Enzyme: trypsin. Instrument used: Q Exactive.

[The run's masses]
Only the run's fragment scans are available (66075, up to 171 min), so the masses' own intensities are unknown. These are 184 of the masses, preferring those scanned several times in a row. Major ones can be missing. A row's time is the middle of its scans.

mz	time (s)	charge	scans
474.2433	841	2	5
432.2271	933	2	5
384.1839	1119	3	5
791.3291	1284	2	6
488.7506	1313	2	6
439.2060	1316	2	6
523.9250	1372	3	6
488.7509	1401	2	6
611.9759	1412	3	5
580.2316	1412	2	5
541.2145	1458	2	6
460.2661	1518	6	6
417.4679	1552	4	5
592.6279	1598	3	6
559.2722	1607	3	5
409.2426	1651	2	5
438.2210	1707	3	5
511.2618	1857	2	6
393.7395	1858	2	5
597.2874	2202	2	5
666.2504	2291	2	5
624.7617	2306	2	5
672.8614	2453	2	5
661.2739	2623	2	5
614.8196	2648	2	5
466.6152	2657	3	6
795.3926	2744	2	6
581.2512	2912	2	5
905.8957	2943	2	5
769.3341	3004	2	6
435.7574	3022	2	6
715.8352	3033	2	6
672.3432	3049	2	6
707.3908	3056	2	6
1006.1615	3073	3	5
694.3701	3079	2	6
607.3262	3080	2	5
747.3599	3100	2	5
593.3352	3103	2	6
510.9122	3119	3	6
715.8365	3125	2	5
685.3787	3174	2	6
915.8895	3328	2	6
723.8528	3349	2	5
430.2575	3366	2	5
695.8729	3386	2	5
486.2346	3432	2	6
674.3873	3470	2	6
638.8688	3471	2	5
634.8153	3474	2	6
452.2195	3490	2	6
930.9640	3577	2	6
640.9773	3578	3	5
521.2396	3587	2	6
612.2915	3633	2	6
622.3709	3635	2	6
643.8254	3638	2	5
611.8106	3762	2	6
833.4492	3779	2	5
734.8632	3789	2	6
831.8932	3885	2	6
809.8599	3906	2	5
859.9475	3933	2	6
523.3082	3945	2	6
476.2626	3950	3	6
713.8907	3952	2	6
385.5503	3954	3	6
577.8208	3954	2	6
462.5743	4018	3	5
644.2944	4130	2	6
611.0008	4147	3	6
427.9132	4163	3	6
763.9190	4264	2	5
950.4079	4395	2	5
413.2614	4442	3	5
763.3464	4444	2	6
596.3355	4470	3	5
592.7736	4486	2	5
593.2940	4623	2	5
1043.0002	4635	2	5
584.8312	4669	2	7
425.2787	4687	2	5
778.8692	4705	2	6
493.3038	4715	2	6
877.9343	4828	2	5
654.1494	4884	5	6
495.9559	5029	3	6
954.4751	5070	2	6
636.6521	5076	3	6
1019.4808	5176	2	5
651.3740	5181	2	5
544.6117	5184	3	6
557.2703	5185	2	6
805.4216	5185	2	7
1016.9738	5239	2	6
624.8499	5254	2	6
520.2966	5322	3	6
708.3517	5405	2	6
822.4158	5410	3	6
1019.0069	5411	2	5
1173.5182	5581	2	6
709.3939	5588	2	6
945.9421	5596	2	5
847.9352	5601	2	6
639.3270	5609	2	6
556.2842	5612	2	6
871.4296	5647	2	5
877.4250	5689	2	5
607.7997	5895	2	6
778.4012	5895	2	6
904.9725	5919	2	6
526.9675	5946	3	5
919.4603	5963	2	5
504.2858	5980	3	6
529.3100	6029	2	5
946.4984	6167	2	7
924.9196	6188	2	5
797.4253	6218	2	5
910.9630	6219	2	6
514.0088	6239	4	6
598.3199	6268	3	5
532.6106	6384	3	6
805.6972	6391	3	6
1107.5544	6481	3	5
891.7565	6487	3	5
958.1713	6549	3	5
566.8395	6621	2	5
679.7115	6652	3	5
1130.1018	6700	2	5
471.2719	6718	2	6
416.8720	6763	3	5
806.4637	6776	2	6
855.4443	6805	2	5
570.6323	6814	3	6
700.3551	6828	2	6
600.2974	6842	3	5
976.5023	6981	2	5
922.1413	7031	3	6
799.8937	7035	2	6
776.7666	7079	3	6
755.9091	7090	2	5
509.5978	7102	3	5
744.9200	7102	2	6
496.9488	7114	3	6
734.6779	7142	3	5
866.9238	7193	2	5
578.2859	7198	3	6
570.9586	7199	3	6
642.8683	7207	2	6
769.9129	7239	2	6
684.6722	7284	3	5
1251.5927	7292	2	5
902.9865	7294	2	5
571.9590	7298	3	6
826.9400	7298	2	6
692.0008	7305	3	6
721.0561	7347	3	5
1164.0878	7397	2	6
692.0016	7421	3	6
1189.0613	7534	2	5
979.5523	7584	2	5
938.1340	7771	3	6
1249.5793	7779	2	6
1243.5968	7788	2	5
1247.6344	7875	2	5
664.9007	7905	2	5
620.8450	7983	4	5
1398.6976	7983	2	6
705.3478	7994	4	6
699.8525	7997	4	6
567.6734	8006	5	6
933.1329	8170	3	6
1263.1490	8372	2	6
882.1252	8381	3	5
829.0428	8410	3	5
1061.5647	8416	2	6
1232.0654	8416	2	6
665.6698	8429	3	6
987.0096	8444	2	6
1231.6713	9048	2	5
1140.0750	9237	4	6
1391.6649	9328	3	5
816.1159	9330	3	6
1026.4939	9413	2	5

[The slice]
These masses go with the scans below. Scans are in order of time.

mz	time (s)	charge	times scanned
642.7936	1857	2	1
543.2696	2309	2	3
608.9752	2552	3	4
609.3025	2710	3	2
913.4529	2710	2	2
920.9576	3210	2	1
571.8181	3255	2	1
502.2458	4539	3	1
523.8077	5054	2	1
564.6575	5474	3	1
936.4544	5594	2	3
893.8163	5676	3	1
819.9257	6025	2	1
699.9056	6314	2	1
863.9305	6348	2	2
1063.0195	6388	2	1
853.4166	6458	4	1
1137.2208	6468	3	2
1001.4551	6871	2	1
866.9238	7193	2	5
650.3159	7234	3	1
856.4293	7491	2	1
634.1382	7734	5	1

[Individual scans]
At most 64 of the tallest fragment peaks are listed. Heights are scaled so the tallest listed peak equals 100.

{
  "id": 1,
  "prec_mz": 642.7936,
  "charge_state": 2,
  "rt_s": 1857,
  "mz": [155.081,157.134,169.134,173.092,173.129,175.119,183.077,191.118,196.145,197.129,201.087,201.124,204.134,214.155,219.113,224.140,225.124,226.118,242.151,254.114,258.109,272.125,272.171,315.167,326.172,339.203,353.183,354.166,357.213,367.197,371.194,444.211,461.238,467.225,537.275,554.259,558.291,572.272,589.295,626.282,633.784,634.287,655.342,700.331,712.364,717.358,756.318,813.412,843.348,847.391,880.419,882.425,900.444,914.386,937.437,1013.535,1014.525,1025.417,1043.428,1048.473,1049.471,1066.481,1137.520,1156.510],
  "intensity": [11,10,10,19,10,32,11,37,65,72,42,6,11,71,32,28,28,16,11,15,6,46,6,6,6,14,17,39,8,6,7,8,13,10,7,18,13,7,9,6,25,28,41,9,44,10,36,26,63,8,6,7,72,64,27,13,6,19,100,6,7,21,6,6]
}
Labelled peaks: 175.12 y1, 467.23 y3, 554.26 y4, 756.32 y6, 843.35 y7, 914.39 y8, 1043.43 y9, 1156.51 y10, 242.15 b2, 371.19 b3, 1025.42 y9-H2O, 224.14 b2-H2O, 225.12 b2-NH3, 353.18 b3-H2O, 354.17 b3-NH3, 626.28 b6-H2O, 214.16 a2, 633.78 precursor-H2O(2+), 173.09 int(EA-CO), 183.08 int(EA-H2O), 201.09 int(EA), 634.29 precursor-H2O(2+) isotope
Sequences that fit:
1. QIEASDSSYER, probability 99%

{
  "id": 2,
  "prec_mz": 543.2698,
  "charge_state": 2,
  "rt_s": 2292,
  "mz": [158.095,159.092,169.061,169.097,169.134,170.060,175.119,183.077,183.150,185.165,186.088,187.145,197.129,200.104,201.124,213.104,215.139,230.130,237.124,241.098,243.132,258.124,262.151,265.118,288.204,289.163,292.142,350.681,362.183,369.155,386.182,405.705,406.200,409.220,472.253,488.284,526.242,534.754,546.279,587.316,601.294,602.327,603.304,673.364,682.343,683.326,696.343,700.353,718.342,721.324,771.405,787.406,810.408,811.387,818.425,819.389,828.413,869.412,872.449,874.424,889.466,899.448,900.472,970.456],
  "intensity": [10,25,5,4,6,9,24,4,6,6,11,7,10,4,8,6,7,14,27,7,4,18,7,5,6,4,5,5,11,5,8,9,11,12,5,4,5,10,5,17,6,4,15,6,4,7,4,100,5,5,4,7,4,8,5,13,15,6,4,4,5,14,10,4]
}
Labelled peaks: 175.12 y1, 262.15 y2, 409.22 y3, 546.28 y4, 603.30 y5, 700.35 y6, 350.68 y6(2+), 828.41 y7, 899.45 y8, 258.12 b2, 386.18 b3, 158.10 y1-NH3, 682.34 y6-H2O, 683.33 y6-NH3, 810.41 y7-H2O, 811.39 y7-NH3, 405.71 y7-H2O(2+), 406.20 y7-NH3(2+), 369.16 b3-NH3, 230.13 a2, 534.75 precursor-NH3(2+), 200.10 int(AQ), 292.14 int(PGH), 526.24 int(PGHFS), 159.09 Imm-W
Sequences that fit:
1. WAQPGHFSR, probability 99%

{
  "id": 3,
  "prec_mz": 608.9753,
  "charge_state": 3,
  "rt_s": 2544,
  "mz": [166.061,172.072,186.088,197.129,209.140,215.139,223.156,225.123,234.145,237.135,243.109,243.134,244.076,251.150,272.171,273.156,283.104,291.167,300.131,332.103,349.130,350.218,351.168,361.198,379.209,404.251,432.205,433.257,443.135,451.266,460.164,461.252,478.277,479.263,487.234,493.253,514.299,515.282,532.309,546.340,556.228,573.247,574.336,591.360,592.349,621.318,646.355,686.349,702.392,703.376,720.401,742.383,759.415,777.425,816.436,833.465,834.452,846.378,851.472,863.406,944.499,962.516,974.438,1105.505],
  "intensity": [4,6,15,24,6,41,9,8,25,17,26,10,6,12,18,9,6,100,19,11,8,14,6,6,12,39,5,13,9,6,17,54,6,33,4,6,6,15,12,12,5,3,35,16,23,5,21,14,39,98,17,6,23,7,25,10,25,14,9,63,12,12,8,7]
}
Labelled peaks: 234.15 y2, 291.17 y3, 404.25 y4, 532.31 y5, 646.36 y6, 703.38 y7, 863.41 y8, 432.21 y8(2+), 1105.51 y11, 243.13 b2, 592.35 b5, 720.40 b6, 777.43 b7, 834.45 b8, 962.52 b9, 273.16 y3-H2O, 514.30 y5-H2O, 515.28 y5-NH3, 686.35 y7-NH3, 846.38 y8-NH3, 974.44 y9-NH3, 487.23 y9-H2O(2+), 225.12 b2-H2O, 574.34 b5-H2O, 702.39 b6-H2O, 759.42 b7-H2O, 816.44 b8-H2O, 944.50 b9-H2O, 215.14 a2, 172.07 int(GN), 186.09 int(QG), 209.14 int(HV-CO), 223.16 int(LH-CO), 237.14 int(HV), 243.11 int(NQ), 251.15 int(LH), 300.13 int(GNQ), 332.10 int(C(cam)GN), 350.22 int(LHV), 460.16 int(QC(cam)GN), 478.28 int(LHVQ)
Sequences that fit:
1. EILHVQGGQC(cam)GNQIGSK, probability 99%

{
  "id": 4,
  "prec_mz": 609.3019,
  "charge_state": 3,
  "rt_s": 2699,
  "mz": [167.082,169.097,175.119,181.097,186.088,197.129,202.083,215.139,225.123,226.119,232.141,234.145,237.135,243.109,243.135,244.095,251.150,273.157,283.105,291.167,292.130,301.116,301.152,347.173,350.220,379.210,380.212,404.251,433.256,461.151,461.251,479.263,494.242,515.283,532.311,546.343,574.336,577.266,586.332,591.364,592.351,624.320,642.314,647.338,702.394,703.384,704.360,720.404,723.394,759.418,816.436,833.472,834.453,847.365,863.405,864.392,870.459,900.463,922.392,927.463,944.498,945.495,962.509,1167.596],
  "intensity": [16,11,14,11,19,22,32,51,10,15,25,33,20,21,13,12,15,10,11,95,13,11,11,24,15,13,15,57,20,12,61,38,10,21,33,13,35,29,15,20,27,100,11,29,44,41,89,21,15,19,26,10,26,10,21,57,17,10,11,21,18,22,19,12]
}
Against scan 3, this peptide measures about 0.98 Da heavier. Recurring here: scan 3's b5, b6, b8, b9, y2, y3, y4 and y5. Shifted by that mass: that scan's y6 to 647.34, y7 to 704.36, y8 to 864.39.
Labelled peaks: 234.15 y2, 291.17 y3, 404.25 y4, 532.31 y5, 647.34 y6, 704.36 y7, 864.39 y8, 243.14 b2, 592.35 b5, 720.40 b6, 834.45 b8, 962.51 b9, 273.16 y3-H2O, 515.28 y5-NH3, 847.37 y8-NH3, 225.12 b2-H2O, 574.34 b5-H2O, 702.39 b6-H2O, 703.38 b6-NH3, 759.42 b7-H2O, 380.21 b7-H2O(2+), 816.44 b8-H2O, 944.50 b9-H2O, 215.14 a2, 186.09 int(QG), 237.14 int(HV), 243.11 int(QGG), 244.10 int(N(deam)Q), 251.15 int(LH), 301.12 int(GN(deam)Q), 350.22 int(LHV)
Sequences that fit:
1. EILHVQGGQC(cam)GN(deam)QIGSK, probability 95%

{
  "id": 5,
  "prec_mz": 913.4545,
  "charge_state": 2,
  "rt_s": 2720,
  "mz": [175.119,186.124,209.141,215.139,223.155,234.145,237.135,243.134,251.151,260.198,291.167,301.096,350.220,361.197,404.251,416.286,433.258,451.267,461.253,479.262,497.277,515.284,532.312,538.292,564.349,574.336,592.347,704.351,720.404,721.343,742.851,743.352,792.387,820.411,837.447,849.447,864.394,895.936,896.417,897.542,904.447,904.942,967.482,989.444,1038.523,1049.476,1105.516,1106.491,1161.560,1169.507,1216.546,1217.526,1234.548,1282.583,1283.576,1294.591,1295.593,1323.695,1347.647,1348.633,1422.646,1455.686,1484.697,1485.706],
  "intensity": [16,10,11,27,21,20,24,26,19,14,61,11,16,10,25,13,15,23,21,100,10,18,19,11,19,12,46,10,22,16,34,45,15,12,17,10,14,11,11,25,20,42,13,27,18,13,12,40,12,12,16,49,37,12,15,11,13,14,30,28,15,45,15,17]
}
The same neutral mass as scan 4, at another charge and at about the same time. Shared peaks include scan 4's b5, b6, y2, y3, y4, y5, y7 and y8.
Labelled peaks: 234.15 y2, 291.17 y3, 404.25 y4, 532.31 y5, 704.35 y7, 864.39 y8, 1049.48 y10, 1106.49 y11, 1234.55 y12, 792.39 y15(2+), 243.13 b2, 592.35 b5, 720.40 b6, 1294.59 b12, 1422.65 b13, 515.28 y5-NH3, 1216.55 y12-H2O, 1217.53 y12-NH3, 574.34 b5-H2O, 1105.52 b10-NH3, 1161.56 b11-H2O, 215.14 a2, 564.35 a5, 904.45 precursor-H2O(2+), 904.94 precursor-NH3(2+), 209.14 int(HV-CO), 223.16 int(LH-CO), 237.14 int(HV), 251.15 int(LH), 350.22 int(LHV), 1295.59 b12 isotope
Sequences that fit:
1. EILHVQGGQC(cam)GN(deam)QIGSK, probability 98%

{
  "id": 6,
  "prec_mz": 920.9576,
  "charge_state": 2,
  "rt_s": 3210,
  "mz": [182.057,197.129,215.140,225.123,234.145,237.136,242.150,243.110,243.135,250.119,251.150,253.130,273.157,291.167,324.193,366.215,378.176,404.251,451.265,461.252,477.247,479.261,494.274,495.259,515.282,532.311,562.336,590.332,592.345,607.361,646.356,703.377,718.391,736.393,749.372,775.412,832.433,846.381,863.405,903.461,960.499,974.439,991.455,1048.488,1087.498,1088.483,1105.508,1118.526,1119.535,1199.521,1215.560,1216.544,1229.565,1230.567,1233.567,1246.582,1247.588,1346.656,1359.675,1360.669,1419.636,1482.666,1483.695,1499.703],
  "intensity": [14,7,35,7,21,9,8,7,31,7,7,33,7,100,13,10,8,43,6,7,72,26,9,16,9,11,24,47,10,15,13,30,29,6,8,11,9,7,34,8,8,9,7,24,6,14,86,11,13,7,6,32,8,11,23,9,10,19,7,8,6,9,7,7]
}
Against scan 3, this peptide measures about 16.00 Da heavier. Recurring here: that scan's y2, y3, y4, y5, y6, y7, y8 and y11.
Labelled peaks: 234.15 y2, 291.17 y3, 404.25 y4, 532.31 y5, 646.36 y6, 703.38 y7, 863.41 y8, 1048.49 y10, 1105.51 y11, 1233.57 y12, 243.14 b2, 273.16 y3-H2O, 515.28 y5-NH3, 846.38 y8-NH3, 974.44 y9-NH3, 1087.50 y11-H2O, 1088.48 y11-NH3, 1215.56 y12-H2O, 1216.54 y12-NH3, 225.12 b2-H2O, 590.33 b5-H2O, 718.39 b6-H2O, 775.41 b7-H2O, 832.43 b8-H2O, 960.50 b9-H2O, 1419.64 b13-H2O, 215.14 a2, 242.15 int(QI), 243.11 int(NQ), 253.13 int(H(ox)V), 366.22 int(LH(ox)V), 494.27 int(LH(ox)VQ)
Sequences that fit:
1. EILH(ox)VQGGQC(cam)GNQIGSK, probability 70%
2. something unlisted, probability 30%

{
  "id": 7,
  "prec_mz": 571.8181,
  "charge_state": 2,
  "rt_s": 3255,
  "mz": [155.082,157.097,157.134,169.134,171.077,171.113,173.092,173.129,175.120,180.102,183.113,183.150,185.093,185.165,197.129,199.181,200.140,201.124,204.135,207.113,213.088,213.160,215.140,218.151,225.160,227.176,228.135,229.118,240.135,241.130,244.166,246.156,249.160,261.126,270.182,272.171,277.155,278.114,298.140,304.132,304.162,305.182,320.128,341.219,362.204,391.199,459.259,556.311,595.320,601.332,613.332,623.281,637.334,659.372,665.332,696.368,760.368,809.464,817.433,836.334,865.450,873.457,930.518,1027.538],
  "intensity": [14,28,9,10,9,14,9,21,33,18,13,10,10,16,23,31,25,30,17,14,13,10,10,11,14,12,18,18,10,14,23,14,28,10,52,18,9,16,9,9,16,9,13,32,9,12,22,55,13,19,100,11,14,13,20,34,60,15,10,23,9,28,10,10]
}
Labelled peaks: 204.14 y2, 305.18 y3, 362.20 y4, 459.26 y5, 556.31 y6, 613.33 y7, 760.37 y8, 873.46 y9, 157.10 b2, 270.18 b3, 595.32 y7-H2O, 696.37 y8-CH4SO
Sequences that fit:
1. GVLLM(ox)GPPGTGK, probability 99%

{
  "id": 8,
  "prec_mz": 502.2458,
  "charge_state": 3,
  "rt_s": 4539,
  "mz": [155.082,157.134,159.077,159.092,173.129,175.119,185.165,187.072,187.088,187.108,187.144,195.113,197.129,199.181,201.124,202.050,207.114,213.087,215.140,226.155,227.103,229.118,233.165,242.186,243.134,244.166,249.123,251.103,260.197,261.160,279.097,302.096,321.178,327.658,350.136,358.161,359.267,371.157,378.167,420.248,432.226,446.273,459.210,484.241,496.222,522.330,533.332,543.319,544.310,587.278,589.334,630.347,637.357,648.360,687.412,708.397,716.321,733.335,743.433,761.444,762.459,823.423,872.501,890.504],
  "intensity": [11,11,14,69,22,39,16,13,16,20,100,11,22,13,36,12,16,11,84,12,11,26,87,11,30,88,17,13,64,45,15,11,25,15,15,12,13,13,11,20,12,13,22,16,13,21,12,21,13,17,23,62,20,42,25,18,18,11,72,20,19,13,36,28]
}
Labelled peaks: 260.20 y2, 359.27 y3, 522.33 y4, 637.36 y5, 708.40 y6, 823.42 y7, 496.22 b4, 242.19 y2-H2O, 432.23 b4-CH4SO, 733.34 b6-CH4SO, 159.09 Imm-W
Sequences that fit:
1. KM(ox)GYWDADYVIK, probability 85%
2. something unlisted, probability 15%

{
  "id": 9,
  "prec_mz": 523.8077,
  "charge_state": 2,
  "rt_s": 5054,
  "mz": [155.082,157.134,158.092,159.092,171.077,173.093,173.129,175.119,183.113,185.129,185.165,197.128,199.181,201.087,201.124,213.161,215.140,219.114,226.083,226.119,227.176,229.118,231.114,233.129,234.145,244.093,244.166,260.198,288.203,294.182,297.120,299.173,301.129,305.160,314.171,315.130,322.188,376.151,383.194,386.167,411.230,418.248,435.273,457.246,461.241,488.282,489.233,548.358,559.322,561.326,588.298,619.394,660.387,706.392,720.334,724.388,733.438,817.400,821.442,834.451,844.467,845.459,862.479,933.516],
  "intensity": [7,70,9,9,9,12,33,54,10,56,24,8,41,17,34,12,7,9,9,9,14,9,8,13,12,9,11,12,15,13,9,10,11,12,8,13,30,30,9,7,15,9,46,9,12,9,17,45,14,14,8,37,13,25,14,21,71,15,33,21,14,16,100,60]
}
Labelled peaks: 175.12 y1, 322.19 y2, 435.27 y3, 548.36 y4, 619.39 y5, 733.44 y6, 862.48 y7, 933.52 y8, 185.13 b2, 314.17 b3, 158.09 y1-NH3, 305.16 y2-NH3, 418.25 y3-NH3, 844.47 y7-H2O, 845.46 y7-NH3, 157.13 a2, 173.09 int(AE-CO), 199.18 int(LL-CO), 201.09 int(AE), 226.08 int(EN-H2O), 227.18 int(LL), 244.09 int(EN), 297.12 int(AEN-H2O), 299.17 int(NAL), 315.13 int(AEN), 386.17 int(AENA)
Sequences that fit:
1. LAENALLFR, probability 99%

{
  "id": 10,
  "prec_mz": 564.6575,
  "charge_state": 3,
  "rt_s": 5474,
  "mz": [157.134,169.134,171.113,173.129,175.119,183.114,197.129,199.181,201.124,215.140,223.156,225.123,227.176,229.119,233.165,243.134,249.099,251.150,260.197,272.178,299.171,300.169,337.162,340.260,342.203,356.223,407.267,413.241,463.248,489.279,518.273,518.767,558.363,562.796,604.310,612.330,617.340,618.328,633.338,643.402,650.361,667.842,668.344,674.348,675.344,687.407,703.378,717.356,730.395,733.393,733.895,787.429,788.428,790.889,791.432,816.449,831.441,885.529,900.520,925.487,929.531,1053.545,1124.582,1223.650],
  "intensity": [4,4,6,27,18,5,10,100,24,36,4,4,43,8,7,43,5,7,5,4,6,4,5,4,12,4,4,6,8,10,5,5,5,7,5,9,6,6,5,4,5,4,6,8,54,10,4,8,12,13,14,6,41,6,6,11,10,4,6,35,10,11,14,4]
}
Labelled peaks: no ion series assigned
Sequences that fit: unidentified

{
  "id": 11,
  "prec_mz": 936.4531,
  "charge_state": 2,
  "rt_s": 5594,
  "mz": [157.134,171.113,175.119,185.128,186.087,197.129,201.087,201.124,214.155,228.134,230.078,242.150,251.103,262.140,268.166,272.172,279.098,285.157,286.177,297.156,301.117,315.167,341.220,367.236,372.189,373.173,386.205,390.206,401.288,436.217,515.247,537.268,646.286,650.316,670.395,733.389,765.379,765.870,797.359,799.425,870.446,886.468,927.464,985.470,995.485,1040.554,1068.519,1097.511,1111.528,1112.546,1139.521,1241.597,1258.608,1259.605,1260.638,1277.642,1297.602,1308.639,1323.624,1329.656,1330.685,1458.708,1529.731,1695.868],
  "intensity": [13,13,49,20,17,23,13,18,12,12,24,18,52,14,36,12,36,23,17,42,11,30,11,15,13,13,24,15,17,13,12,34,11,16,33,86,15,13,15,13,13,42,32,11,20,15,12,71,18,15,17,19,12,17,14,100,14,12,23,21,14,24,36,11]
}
Labelled peaks: 262.14 y2, 390.21 y3, 537.27 y4, 733.39 y6, 870.45 y7, 927.46 y8, 1040.55 y9, 1258.61 y10, 1329.66 y11, 1458.71 y12, 1529.73 y13, 765.38 y13(2+), 230.08 b3, 1139.52 b11, 372.19 y3-H2O, 373.17 y3-NH3, 1241.60 y10-NH3, 797.36 b15-NH3(2+), 242.15 int(GIA), 1259.61 y10 isotope
Sequences that fit:
1. GDGIAEAW(diox)LGHPVFQDK, probability 90%

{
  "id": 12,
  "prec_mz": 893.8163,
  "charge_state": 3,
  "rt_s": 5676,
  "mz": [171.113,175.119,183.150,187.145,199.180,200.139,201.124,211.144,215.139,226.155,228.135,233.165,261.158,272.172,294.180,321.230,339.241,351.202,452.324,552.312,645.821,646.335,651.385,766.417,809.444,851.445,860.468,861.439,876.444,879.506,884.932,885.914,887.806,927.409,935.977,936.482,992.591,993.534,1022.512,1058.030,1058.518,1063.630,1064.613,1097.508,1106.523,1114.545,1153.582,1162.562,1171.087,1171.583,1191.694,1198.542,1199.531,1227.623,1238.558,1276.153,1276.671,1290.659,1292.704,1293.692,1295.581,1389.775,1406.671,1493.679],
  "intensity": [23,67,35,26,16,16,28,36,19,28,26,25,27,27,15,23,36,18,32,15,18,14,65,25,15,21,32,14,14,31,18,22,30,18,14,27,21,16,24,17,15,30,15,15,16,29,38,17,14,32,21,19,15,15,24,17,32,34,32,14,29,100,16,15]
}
Labelled peaks: no ion series assigned
Sequences that fit: not identified

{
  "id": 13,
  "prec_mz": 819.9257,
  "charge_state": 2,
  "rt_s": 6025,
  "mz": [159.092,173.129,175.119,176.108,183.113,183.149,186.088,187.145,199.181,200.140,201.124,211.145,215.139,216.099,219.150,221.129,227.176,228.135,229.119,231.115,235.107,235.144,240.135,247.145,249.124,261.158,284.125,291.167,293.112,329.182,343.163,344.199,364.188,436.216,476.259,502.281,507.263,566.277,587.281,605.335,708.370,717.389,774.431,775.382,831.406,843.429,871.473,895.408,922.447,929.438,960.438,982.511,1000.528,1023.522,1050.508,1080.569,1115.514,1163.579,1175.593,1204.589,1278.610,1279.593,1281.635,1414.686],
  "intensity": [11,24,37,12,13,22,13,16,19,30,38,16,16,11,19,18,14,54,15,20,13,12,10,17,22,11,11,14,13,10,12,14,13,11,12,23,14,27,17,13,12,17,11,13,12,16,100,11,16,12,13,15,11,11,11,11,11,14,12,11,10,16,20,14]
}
Labelled peaks: 175.12 y1, 775.38 y6, 922.45 y7, 1279.59 y10, 247.15 b2, 717.39 b6, 219.15 a2
Sequences that fit:
1. VFINDKFTELC(cam)PR, probability 90%

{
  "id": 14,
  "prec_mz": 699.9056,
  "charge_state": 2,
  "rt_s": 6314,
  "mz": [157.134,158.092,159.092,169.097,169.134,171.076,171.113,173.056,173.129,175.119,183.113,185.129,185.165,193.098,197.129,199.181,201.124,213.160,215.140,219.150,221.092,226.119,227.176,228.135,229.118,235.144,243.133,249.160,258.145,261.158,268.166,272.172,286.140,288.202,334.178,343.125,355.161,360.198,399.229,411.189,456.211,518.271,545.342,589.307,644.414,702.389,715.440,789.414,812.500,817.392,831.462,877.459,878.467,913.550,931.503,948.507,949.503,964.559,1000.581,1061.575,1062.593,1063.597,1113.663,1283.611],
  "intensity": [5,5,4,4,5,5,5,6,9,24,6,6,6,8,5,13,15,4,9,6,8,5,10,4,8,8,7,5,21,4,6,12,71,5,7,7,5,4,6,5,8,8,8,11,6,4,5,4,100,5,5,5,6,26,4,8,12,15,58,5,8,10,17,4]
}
Labelled peaks: 175.12 y1, 288.20 y2, 545.34 y5, 644.41 y6, 715.44 y7, 812.50 y8, 913.55 y9, 1000.58 y10, 1113.66 y11, 173.06 b2, 286.14 b3, 399.23 b4, 158.09 y1-NH3, 258.15 a3, 169.10 int(PA), 171.11 int(GL), 173.13 int(LS-CO), 183.11 int(LS-H2O), 185.17 int(VI-CO), 199.18 int(LL-CO), 201.12 int(LS), 213.16 int(VI), 227.18 int(LL), 268.17 int(PAV)
Sequences that fit:
1. DGLLSTPAVSAVIR, probability 99%

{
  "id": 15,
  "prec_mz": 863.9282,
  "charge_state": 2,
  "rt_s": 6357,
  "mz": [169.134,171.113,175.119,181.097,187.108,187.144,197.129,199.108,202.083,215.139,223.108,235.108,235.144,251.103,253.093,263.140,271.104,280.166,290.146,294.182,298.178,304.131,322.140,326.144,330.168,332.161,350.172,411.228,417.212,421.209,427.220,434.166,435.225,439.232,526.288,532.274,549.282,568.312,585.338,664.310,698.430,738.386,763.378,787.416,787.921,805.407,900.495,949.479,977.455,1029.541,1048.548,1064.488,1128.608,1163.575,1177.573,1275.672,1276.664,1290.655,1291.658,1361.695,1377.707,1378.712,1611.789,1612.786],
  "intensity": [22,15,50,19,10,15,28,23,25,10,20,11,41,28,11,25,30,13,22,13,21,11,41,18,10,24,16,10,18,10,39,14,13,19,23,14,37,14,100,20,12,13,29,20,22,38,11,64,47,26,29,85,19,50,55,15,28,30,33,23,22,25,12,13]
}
Labelled peaks: 585.34 y5, 698.43 y6, 900.50 y7, 1029.54 y8, 1128.61 y9, 1275.67 y10, 763.38 y12(2+), 1612.79 y13, 202.08 b2, 568.31 y5-NH3, 271.10 b3-H2O, 434.17 b4-H2O
Sequences that fit:
1. NSSYFVEW(ox)IPNNIK, probability 90%

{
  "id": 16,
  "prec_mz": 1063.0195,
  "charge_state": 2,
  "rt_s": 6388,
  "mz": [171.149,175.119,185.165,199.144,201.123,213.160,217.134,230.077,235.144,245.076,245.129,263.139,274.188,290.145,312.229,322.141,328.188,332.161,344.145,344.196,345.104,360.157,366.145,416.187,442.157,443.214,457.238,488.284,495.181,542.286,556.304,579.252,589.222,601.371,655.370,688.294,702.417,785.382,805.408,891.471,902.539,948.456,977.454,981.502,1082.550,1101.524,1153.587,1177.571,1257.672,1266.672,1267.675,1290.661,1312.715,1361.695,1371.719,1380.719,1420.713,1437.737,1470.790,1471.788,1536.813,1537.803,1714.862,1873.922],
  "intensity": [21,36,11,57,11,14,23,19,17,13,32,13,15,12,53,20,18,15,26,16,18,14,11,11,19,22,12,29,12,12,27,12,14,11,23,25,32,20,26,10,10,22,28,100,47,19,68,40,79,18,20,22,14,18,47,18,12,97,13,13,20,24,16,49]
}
Labelled peaks: 175.12 y1, 785.38 y7, 981.50 y9, 1082.55 y10, 1153.59 y11, 1266.67 y12, 1380.72 y13, 1437.74 y14, 1536.81 y15, 230.08 b2, 345.10 b3, 442.16 b4, 589.22 b5, 688.29 b6, 1420.71 y14-NH3, 322.14 int(SSF), 344.20 int(PFV), 360.16 int(DPF), 1267.68 y12 isotope, 1537.80 y15 isotope
Sequences that fit:
1. NDDPFVGNLATPVSTSSFTR, probability 99%

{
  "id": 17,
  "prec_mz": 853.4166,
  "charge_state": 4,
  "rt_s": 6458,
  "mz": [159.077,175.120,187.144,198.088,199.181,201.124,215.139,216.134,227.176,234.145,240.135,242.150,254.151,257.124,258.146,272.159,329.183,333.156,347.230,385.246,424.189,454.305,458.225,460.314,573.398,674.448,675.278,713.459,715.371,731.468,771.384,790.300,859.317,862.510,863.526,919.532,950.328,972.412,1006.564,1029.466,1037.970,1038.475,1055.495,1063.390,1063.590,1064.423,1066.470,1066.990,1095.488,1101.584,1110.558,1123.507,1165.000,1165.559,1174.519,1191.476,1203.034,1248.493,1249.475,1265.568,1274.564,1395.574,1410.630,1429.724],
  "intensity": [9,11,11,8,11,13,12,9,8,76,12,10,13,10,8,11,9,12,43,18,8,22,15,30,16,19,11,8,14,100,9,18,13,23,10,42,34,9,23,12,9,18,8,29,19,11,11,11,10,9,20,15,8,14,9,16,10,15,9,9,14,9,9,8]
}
Labelled peaks: 234.15 y2, 347.23 y3, 460.31 y4, 573.40 y5, 674.45 y6, 731.47 y7, 862.51 y8, 919.53 y9, 1006.56 y10, 1063.59 y11, 258.15 b2, 329.18 b3, 458.23 b4, 675.28 b6, 790.30 b7, 950.33 b8, 1191.48 b10, 1248.49 b11, 1395.57 b12, 1037.97 b18(2+), 1066.47 b19(2+), 1123.51 b21(2+), 1274.56 b25(2+), 216.13 y2-H2O, 713.46 y7-H2O, 240.14 b2-H2O, 972.41 b17-H2O(2+), 1029.47 b18-NH3(2+), 1265.57 b25-H2O(2+), 159.08 int(GT), 187.14 int(IT-CO), 199.18 int(LL-CO), 201.12 int(SL), 215.14 int(IT), 227.18 int(LL), 242.15 int(LQ), 254.15 int(GTL-H2O), 272.16 int(GTL), 333.16 int(QGF), 385.25 int(GTLL), 1038.48 b18(2+) isotope
Sequences that fit:
1. KEAEGC(cam)DC(cam)LQGFQITHSLGGGTGSGMGTLLISK picked at isotope +1, probability 65%
2. KEAEGC(cam)DC(cam)LQGFQ(deam)ITHSLGGGTGSGMGTLLISK, probability 20%
3. something unlisted, probability 15%
The 1 Da shift has two readings: isotope or deamidation.

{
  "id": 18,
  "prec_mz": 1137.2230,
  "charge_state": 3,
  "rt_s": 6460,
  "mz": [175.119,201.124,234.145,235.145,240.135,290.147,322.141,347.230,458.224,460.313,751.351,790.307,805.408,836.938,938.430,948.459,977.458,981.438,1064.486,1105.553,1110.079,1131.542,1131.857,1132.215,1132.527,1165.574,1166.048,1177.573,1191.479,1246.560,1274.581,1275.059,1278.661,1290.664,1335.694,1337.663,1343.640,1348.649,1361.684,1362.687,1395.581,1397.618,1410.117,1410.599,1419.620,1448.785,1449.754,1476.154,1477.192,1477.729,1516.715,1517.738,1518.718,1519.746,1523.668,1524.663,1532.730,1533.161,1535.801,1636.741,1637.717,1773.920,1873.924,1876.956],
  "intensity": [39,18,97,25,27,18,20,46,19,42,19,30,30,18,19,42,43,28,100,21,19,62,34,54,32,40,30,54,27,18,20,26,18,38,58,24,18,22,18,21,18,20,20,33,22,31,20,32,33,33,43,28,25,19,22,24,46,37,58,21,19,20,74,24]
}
Labelled peaks: 234.15 y2, 347.23 y3, 460.31 y4, 1278.66 y14, 1335.69 y15, 1448.79 y16, 1535.80 y17, 836.94 y18(2+), 1773.92 y19, 1110.08 y23(2+), 458.22 b4, 790.31 b7, 1191.48 b10, 1395.58 b12, 981.44 b17(2+), 1274.58 b25(2+), 1532.73 y30-NH3(2+), 240.14 b2-H2O, 1410.12 b28-H2O(2+), 1410.60 b28-NH3(2+), 1131.54 precursor-NH3(3+)
Sequences that fit:
1. KEAEGC(cam)DC(cam)LQGFQITHSLGGGTGSGMGTLLISK, probability 90%

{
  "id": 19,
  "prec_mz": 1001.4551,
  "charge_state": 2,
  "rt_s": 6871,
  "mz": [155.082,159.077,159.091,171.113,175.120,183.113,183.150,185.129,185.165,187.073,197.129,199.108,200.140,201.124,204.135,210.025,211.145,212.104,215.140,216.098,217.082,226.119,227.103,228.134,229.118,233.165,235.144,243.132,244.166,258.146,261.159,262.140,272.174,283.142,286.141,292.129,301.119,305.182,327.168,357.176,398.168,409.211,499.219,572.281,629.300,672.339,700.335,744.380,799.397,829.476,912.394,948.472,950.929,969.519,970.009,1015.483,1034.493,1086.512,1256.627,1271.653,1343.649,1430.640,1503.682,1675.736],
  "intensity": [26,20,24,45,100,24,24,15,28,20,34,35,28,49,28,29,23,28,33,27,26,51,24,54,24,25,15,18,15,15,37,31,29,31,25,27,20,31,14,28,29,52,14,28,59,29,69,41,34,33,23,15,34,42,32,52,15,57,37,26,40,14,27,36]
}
Labelled peaks: 262.14 y2, 409.21 y3, 572.28 y4, 629.30 y5, 700.34 y6, 799.40 y7, 1015.48 y9, 1086.51 y10, 1256.63 y12, 1343.65 y13, 672.34 y13(2+), 1503.68 y14, 1675.74 y16, 950.93 y18(2+), 199.11 b2, 327.17 b3, 499.22 b5, 1430.64 b15, 171.11 a2, 228.13 int(VAG), 258.15 int(SGL), 283.14 int(PQG), 292.13 int(AGY), 357.18 int(EVAG), 398.17 int(PQGD)
Sequences that fit:
1. TPQGDC(cam)SGLASEVAGYFDK, probability 99%

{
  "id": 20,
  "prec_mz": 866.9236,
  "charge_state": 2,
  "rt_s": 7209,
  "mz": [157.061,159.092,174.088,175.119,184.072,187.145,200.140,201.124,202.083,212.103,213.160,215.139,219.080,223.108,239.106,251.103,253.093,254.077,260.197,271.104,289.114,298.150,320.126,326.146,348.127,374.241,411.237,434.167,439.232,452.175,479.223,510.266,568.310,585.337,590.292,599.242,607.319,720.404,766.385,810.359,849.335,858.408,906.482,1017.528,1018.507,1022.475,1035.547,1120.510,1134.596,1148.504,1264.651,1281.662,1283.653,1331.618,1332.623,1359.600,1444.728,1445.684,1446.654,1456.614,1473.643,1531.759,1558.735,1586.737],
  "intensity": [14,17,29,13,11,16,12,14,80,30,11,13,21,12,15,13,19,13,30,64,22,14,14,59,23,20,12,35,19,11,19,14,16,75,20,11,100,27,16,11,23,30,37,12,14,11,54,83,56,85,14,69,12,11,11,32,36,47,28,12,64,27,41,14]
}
Compared with scan 15, this peptide measures about 5.99 Da heavier. The peaks in common include that scan's b2 and y5. Moved by the same mass, divided by the ion's charge: scan 15's y9 to 1134.60, y10 to 1281.66, y12(2+) to 766.39.
Labelled peaks: 260.20 y2, 374.24 y3, 585.34 y5, 1134.60 y9, 1281.66 y10, 1444.73 y11, 1531.76 y12, 766.39 y12(2+), 202.08 b2, 289.11 b3, 452.18 b4, 599.24 b5, 849.34 b7, 1148.50 b9, 1359.60 b11, 1473.64 b12, 1586.74 b13, 568.31 y5-NH3, 1018.51 y8-NH3, 184.07 b2-H2O, 271.10 b3-H2O, 434.17 b4-H2O, 1456.61 b12-NH3, 174.09 a2, 1120.51 a9, 1558.74 a13, 858.41 precursor-NH3(2+), 212.10 int(PN), 223.11 int(SY-CO), 251.10 int(SY), 326.15 int(PNN), 439.23 int(IPNN), 159.09 Imm-W
Sequences that fit:
1. NSSYFVEWIPNNIK with a sodium ion in place of a proton (+21.982 Da) (unlocalised), probability 90%

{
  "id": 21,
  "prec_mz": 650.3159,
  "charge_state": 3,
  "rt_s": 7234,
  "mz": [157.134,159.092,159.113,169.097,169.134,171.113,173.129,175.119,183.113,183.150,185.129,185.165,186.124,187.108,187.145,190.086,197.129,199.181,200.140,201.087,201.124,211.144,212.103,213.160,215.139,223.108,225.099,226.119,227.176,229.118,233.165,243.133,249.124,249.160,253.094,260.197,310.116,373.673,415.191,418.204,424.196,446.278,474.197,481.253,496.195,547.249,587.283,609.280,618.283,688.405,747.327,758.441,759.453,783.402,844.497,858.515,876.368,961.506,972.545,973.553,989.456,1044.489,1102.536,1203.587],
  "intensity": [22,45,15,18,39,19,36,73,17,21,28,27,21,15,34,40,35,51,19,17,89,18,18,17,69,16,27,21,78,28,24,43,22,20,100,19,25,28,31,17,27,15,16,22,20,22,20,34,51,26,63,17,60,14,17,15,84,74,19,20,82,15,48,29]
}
Labelled peaks: 175.12 y1, 418.20 y3, 547.25 y4, 618.28 y5, 747.33 y6, 876.37 y7, 989.46 y8, 1102.54 y9, 1203.59 y10, 253.09 b2, 310.12 b3, 496.20 b4, 609.28 b5, 373.67 b6(2+), 424.20 b7(2+), 415.19 b7-H2O(2+), 225.10 a2, 159.09 Imm-W
Sequences that fit:
1. DHGWIHTLLEEAENER, probability 99%

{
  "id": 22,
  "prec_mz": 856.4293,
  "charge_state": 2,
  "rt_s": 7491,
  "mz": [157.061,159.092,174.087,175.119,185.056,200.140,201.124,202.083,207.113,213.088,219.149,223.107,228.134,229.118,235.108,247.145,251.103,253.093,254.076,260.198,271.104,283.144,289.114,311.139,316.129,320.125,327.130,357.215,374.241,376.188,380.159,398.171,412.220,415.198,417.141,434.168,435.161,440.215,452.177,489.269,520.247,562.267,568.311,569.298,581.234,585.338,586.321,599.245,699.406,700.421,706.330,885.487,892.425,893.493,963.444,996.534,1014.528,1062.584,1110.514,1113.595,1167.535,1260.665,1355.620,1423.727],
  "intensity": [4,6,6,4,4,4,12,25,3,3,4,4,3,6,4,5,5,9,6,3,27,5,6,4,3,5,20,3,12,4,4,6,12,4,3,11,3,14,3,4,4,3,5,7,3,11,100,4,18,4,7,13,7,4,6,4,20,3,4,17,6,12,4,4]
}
Compared with scan 15, the neutral mass is about 15.00 Da lighter. Shared peaks include that scan's b2. Moved by the same mass: scan 15's y7 to 885.49, y8 to 1014.53, y9 to 1113.60, y10 to 1260.67.
Labelled peaks: 260.20 y2, 374.24 y3, 489.27 y4, 586.32 y5, 699.41 y6, 885.49 y7, 1014.53 y8, 1113.60 y9, 1260.67 y10, 1423.73 y11, 202.08 b2, 289.11 b3, 452.18 b4, 599.25 b5, 357.22 y3-NH3, 569.30 y5-NH3, 185.06 b2-NH3, 271.10 b3-H2O, 434.17 b4-H2O, 581.23 b5-H2O, 174.09 a2, 200.14 int(NI-CO), 201.12 int(VE-CO), 213.09 int(PN(deam)), 219.15 int(FV-CO), 223.11 int(SY-CO), 228.13 int(NI), 229.12 int(VE), 247.15 int(FV), 251.10 int(SY), 283.14 int(YF-CO), 311.14 int(YF), 316.13 int(EW), 327.13 int(PN(deam)N), 376.19 int(FVE), 380.16 int(SYF-H2O), 398.17 int(SYF), 415.20 int(VEW), 440.22 int(IPN(deam)N), 562.27 int(FVEW), 159.09 Imm-W
Sequences that fit:
1. NSSYFVEWIPN(deam)NIK, probability 98%

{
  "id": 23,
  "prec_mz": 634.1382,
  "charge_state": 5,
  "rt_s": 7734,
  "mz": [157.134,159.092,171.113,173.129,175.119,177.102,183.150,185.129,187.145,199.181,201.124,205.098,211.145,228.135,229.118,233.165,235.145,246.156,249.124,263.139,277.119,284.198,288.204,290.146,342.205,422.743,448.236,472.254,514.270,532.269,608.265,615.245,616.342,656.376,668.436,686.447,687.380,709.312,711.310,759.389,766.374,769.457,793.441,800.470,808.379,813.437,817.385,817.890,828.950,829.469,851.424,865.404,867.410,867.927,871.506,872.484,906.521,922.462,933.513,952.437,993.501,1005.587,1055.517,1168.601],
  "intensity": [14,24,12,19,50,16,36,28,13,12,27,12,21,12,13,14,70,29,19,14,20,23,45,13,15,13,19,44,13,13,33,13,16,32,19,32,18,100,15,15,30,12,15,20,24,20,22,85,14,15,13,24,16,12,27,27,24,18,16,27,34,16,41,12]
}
Labelled peaks: 175.12 y1, 246.16 y2, 472.25 y4, 656.38 y6, 769.46 y7, 906.52 y8, 1005.59 y9, 793.44 y14(2+), 828.95 y15(2+), 228.14 b2, 759.39 b7, 872.48 b8, 159.09 Imm-W
Sequences that fit:
1. LNHHLSGLFGFSSLAWSGHLVHIAIPEAR, probability 90%

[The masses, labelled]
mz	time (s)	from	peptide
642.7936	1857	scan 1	QIEASDSSYER
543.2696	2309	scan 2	WAQPGHFSR
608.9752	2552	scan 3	EILHVQGGQC(cam)GNQIGSK
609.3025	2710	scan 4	EILHVQGGQC(cam)GN(deam)QIGSK
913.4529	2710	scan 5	EILHVQGGQC(cam)GN(deam)QIGSK
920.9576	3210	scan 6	EILH(ox)VQGGQC(cam)GNQIGSK (uncertain)
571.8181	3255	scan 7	GVLLM(ox)GPPGTGK
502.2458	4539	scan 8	KM(ox)GYWDADYVIK
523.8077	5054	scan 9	LAENALLFR
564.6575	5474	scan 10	unlabelled
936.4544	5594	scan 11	GDGIAEAW(diox)LGHPVFQDK
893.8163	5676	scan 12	unlabelled
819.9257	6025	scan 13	VFINDKFTELC(cam)PR
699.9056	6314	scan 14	DGLLSTPAVSAVIR
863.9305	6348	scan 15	NSSYFVEW(ox)IPNNIK
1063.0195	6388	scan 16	NDDPFVGNLATPVSTSSFTR
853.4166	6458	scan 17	KEAEGC(cam)DC(cam)LQGFQITHSLGGGTGSGMGTLLISK picked at isotope +1 (uncertain)
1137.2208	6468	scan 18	KEAEGC(cam)DC(cam)LQGFQITHSLGGGTGSGMGTLLISK
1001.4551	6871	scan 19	TPQGDC(cam)SGLASEVAGYFDK
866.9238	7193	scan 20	NSSYFVEWIPNNIK + a sodium ion in place of a proton (+21.982 Da) (site open)
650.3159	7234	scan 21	DHGWIHTLLEEAENER
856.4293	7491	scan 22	NSSYFVEWIPN(deam)NIK
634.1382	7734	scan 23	LNHHLSGLFGFSSLAWSGHLVHIAIPEAR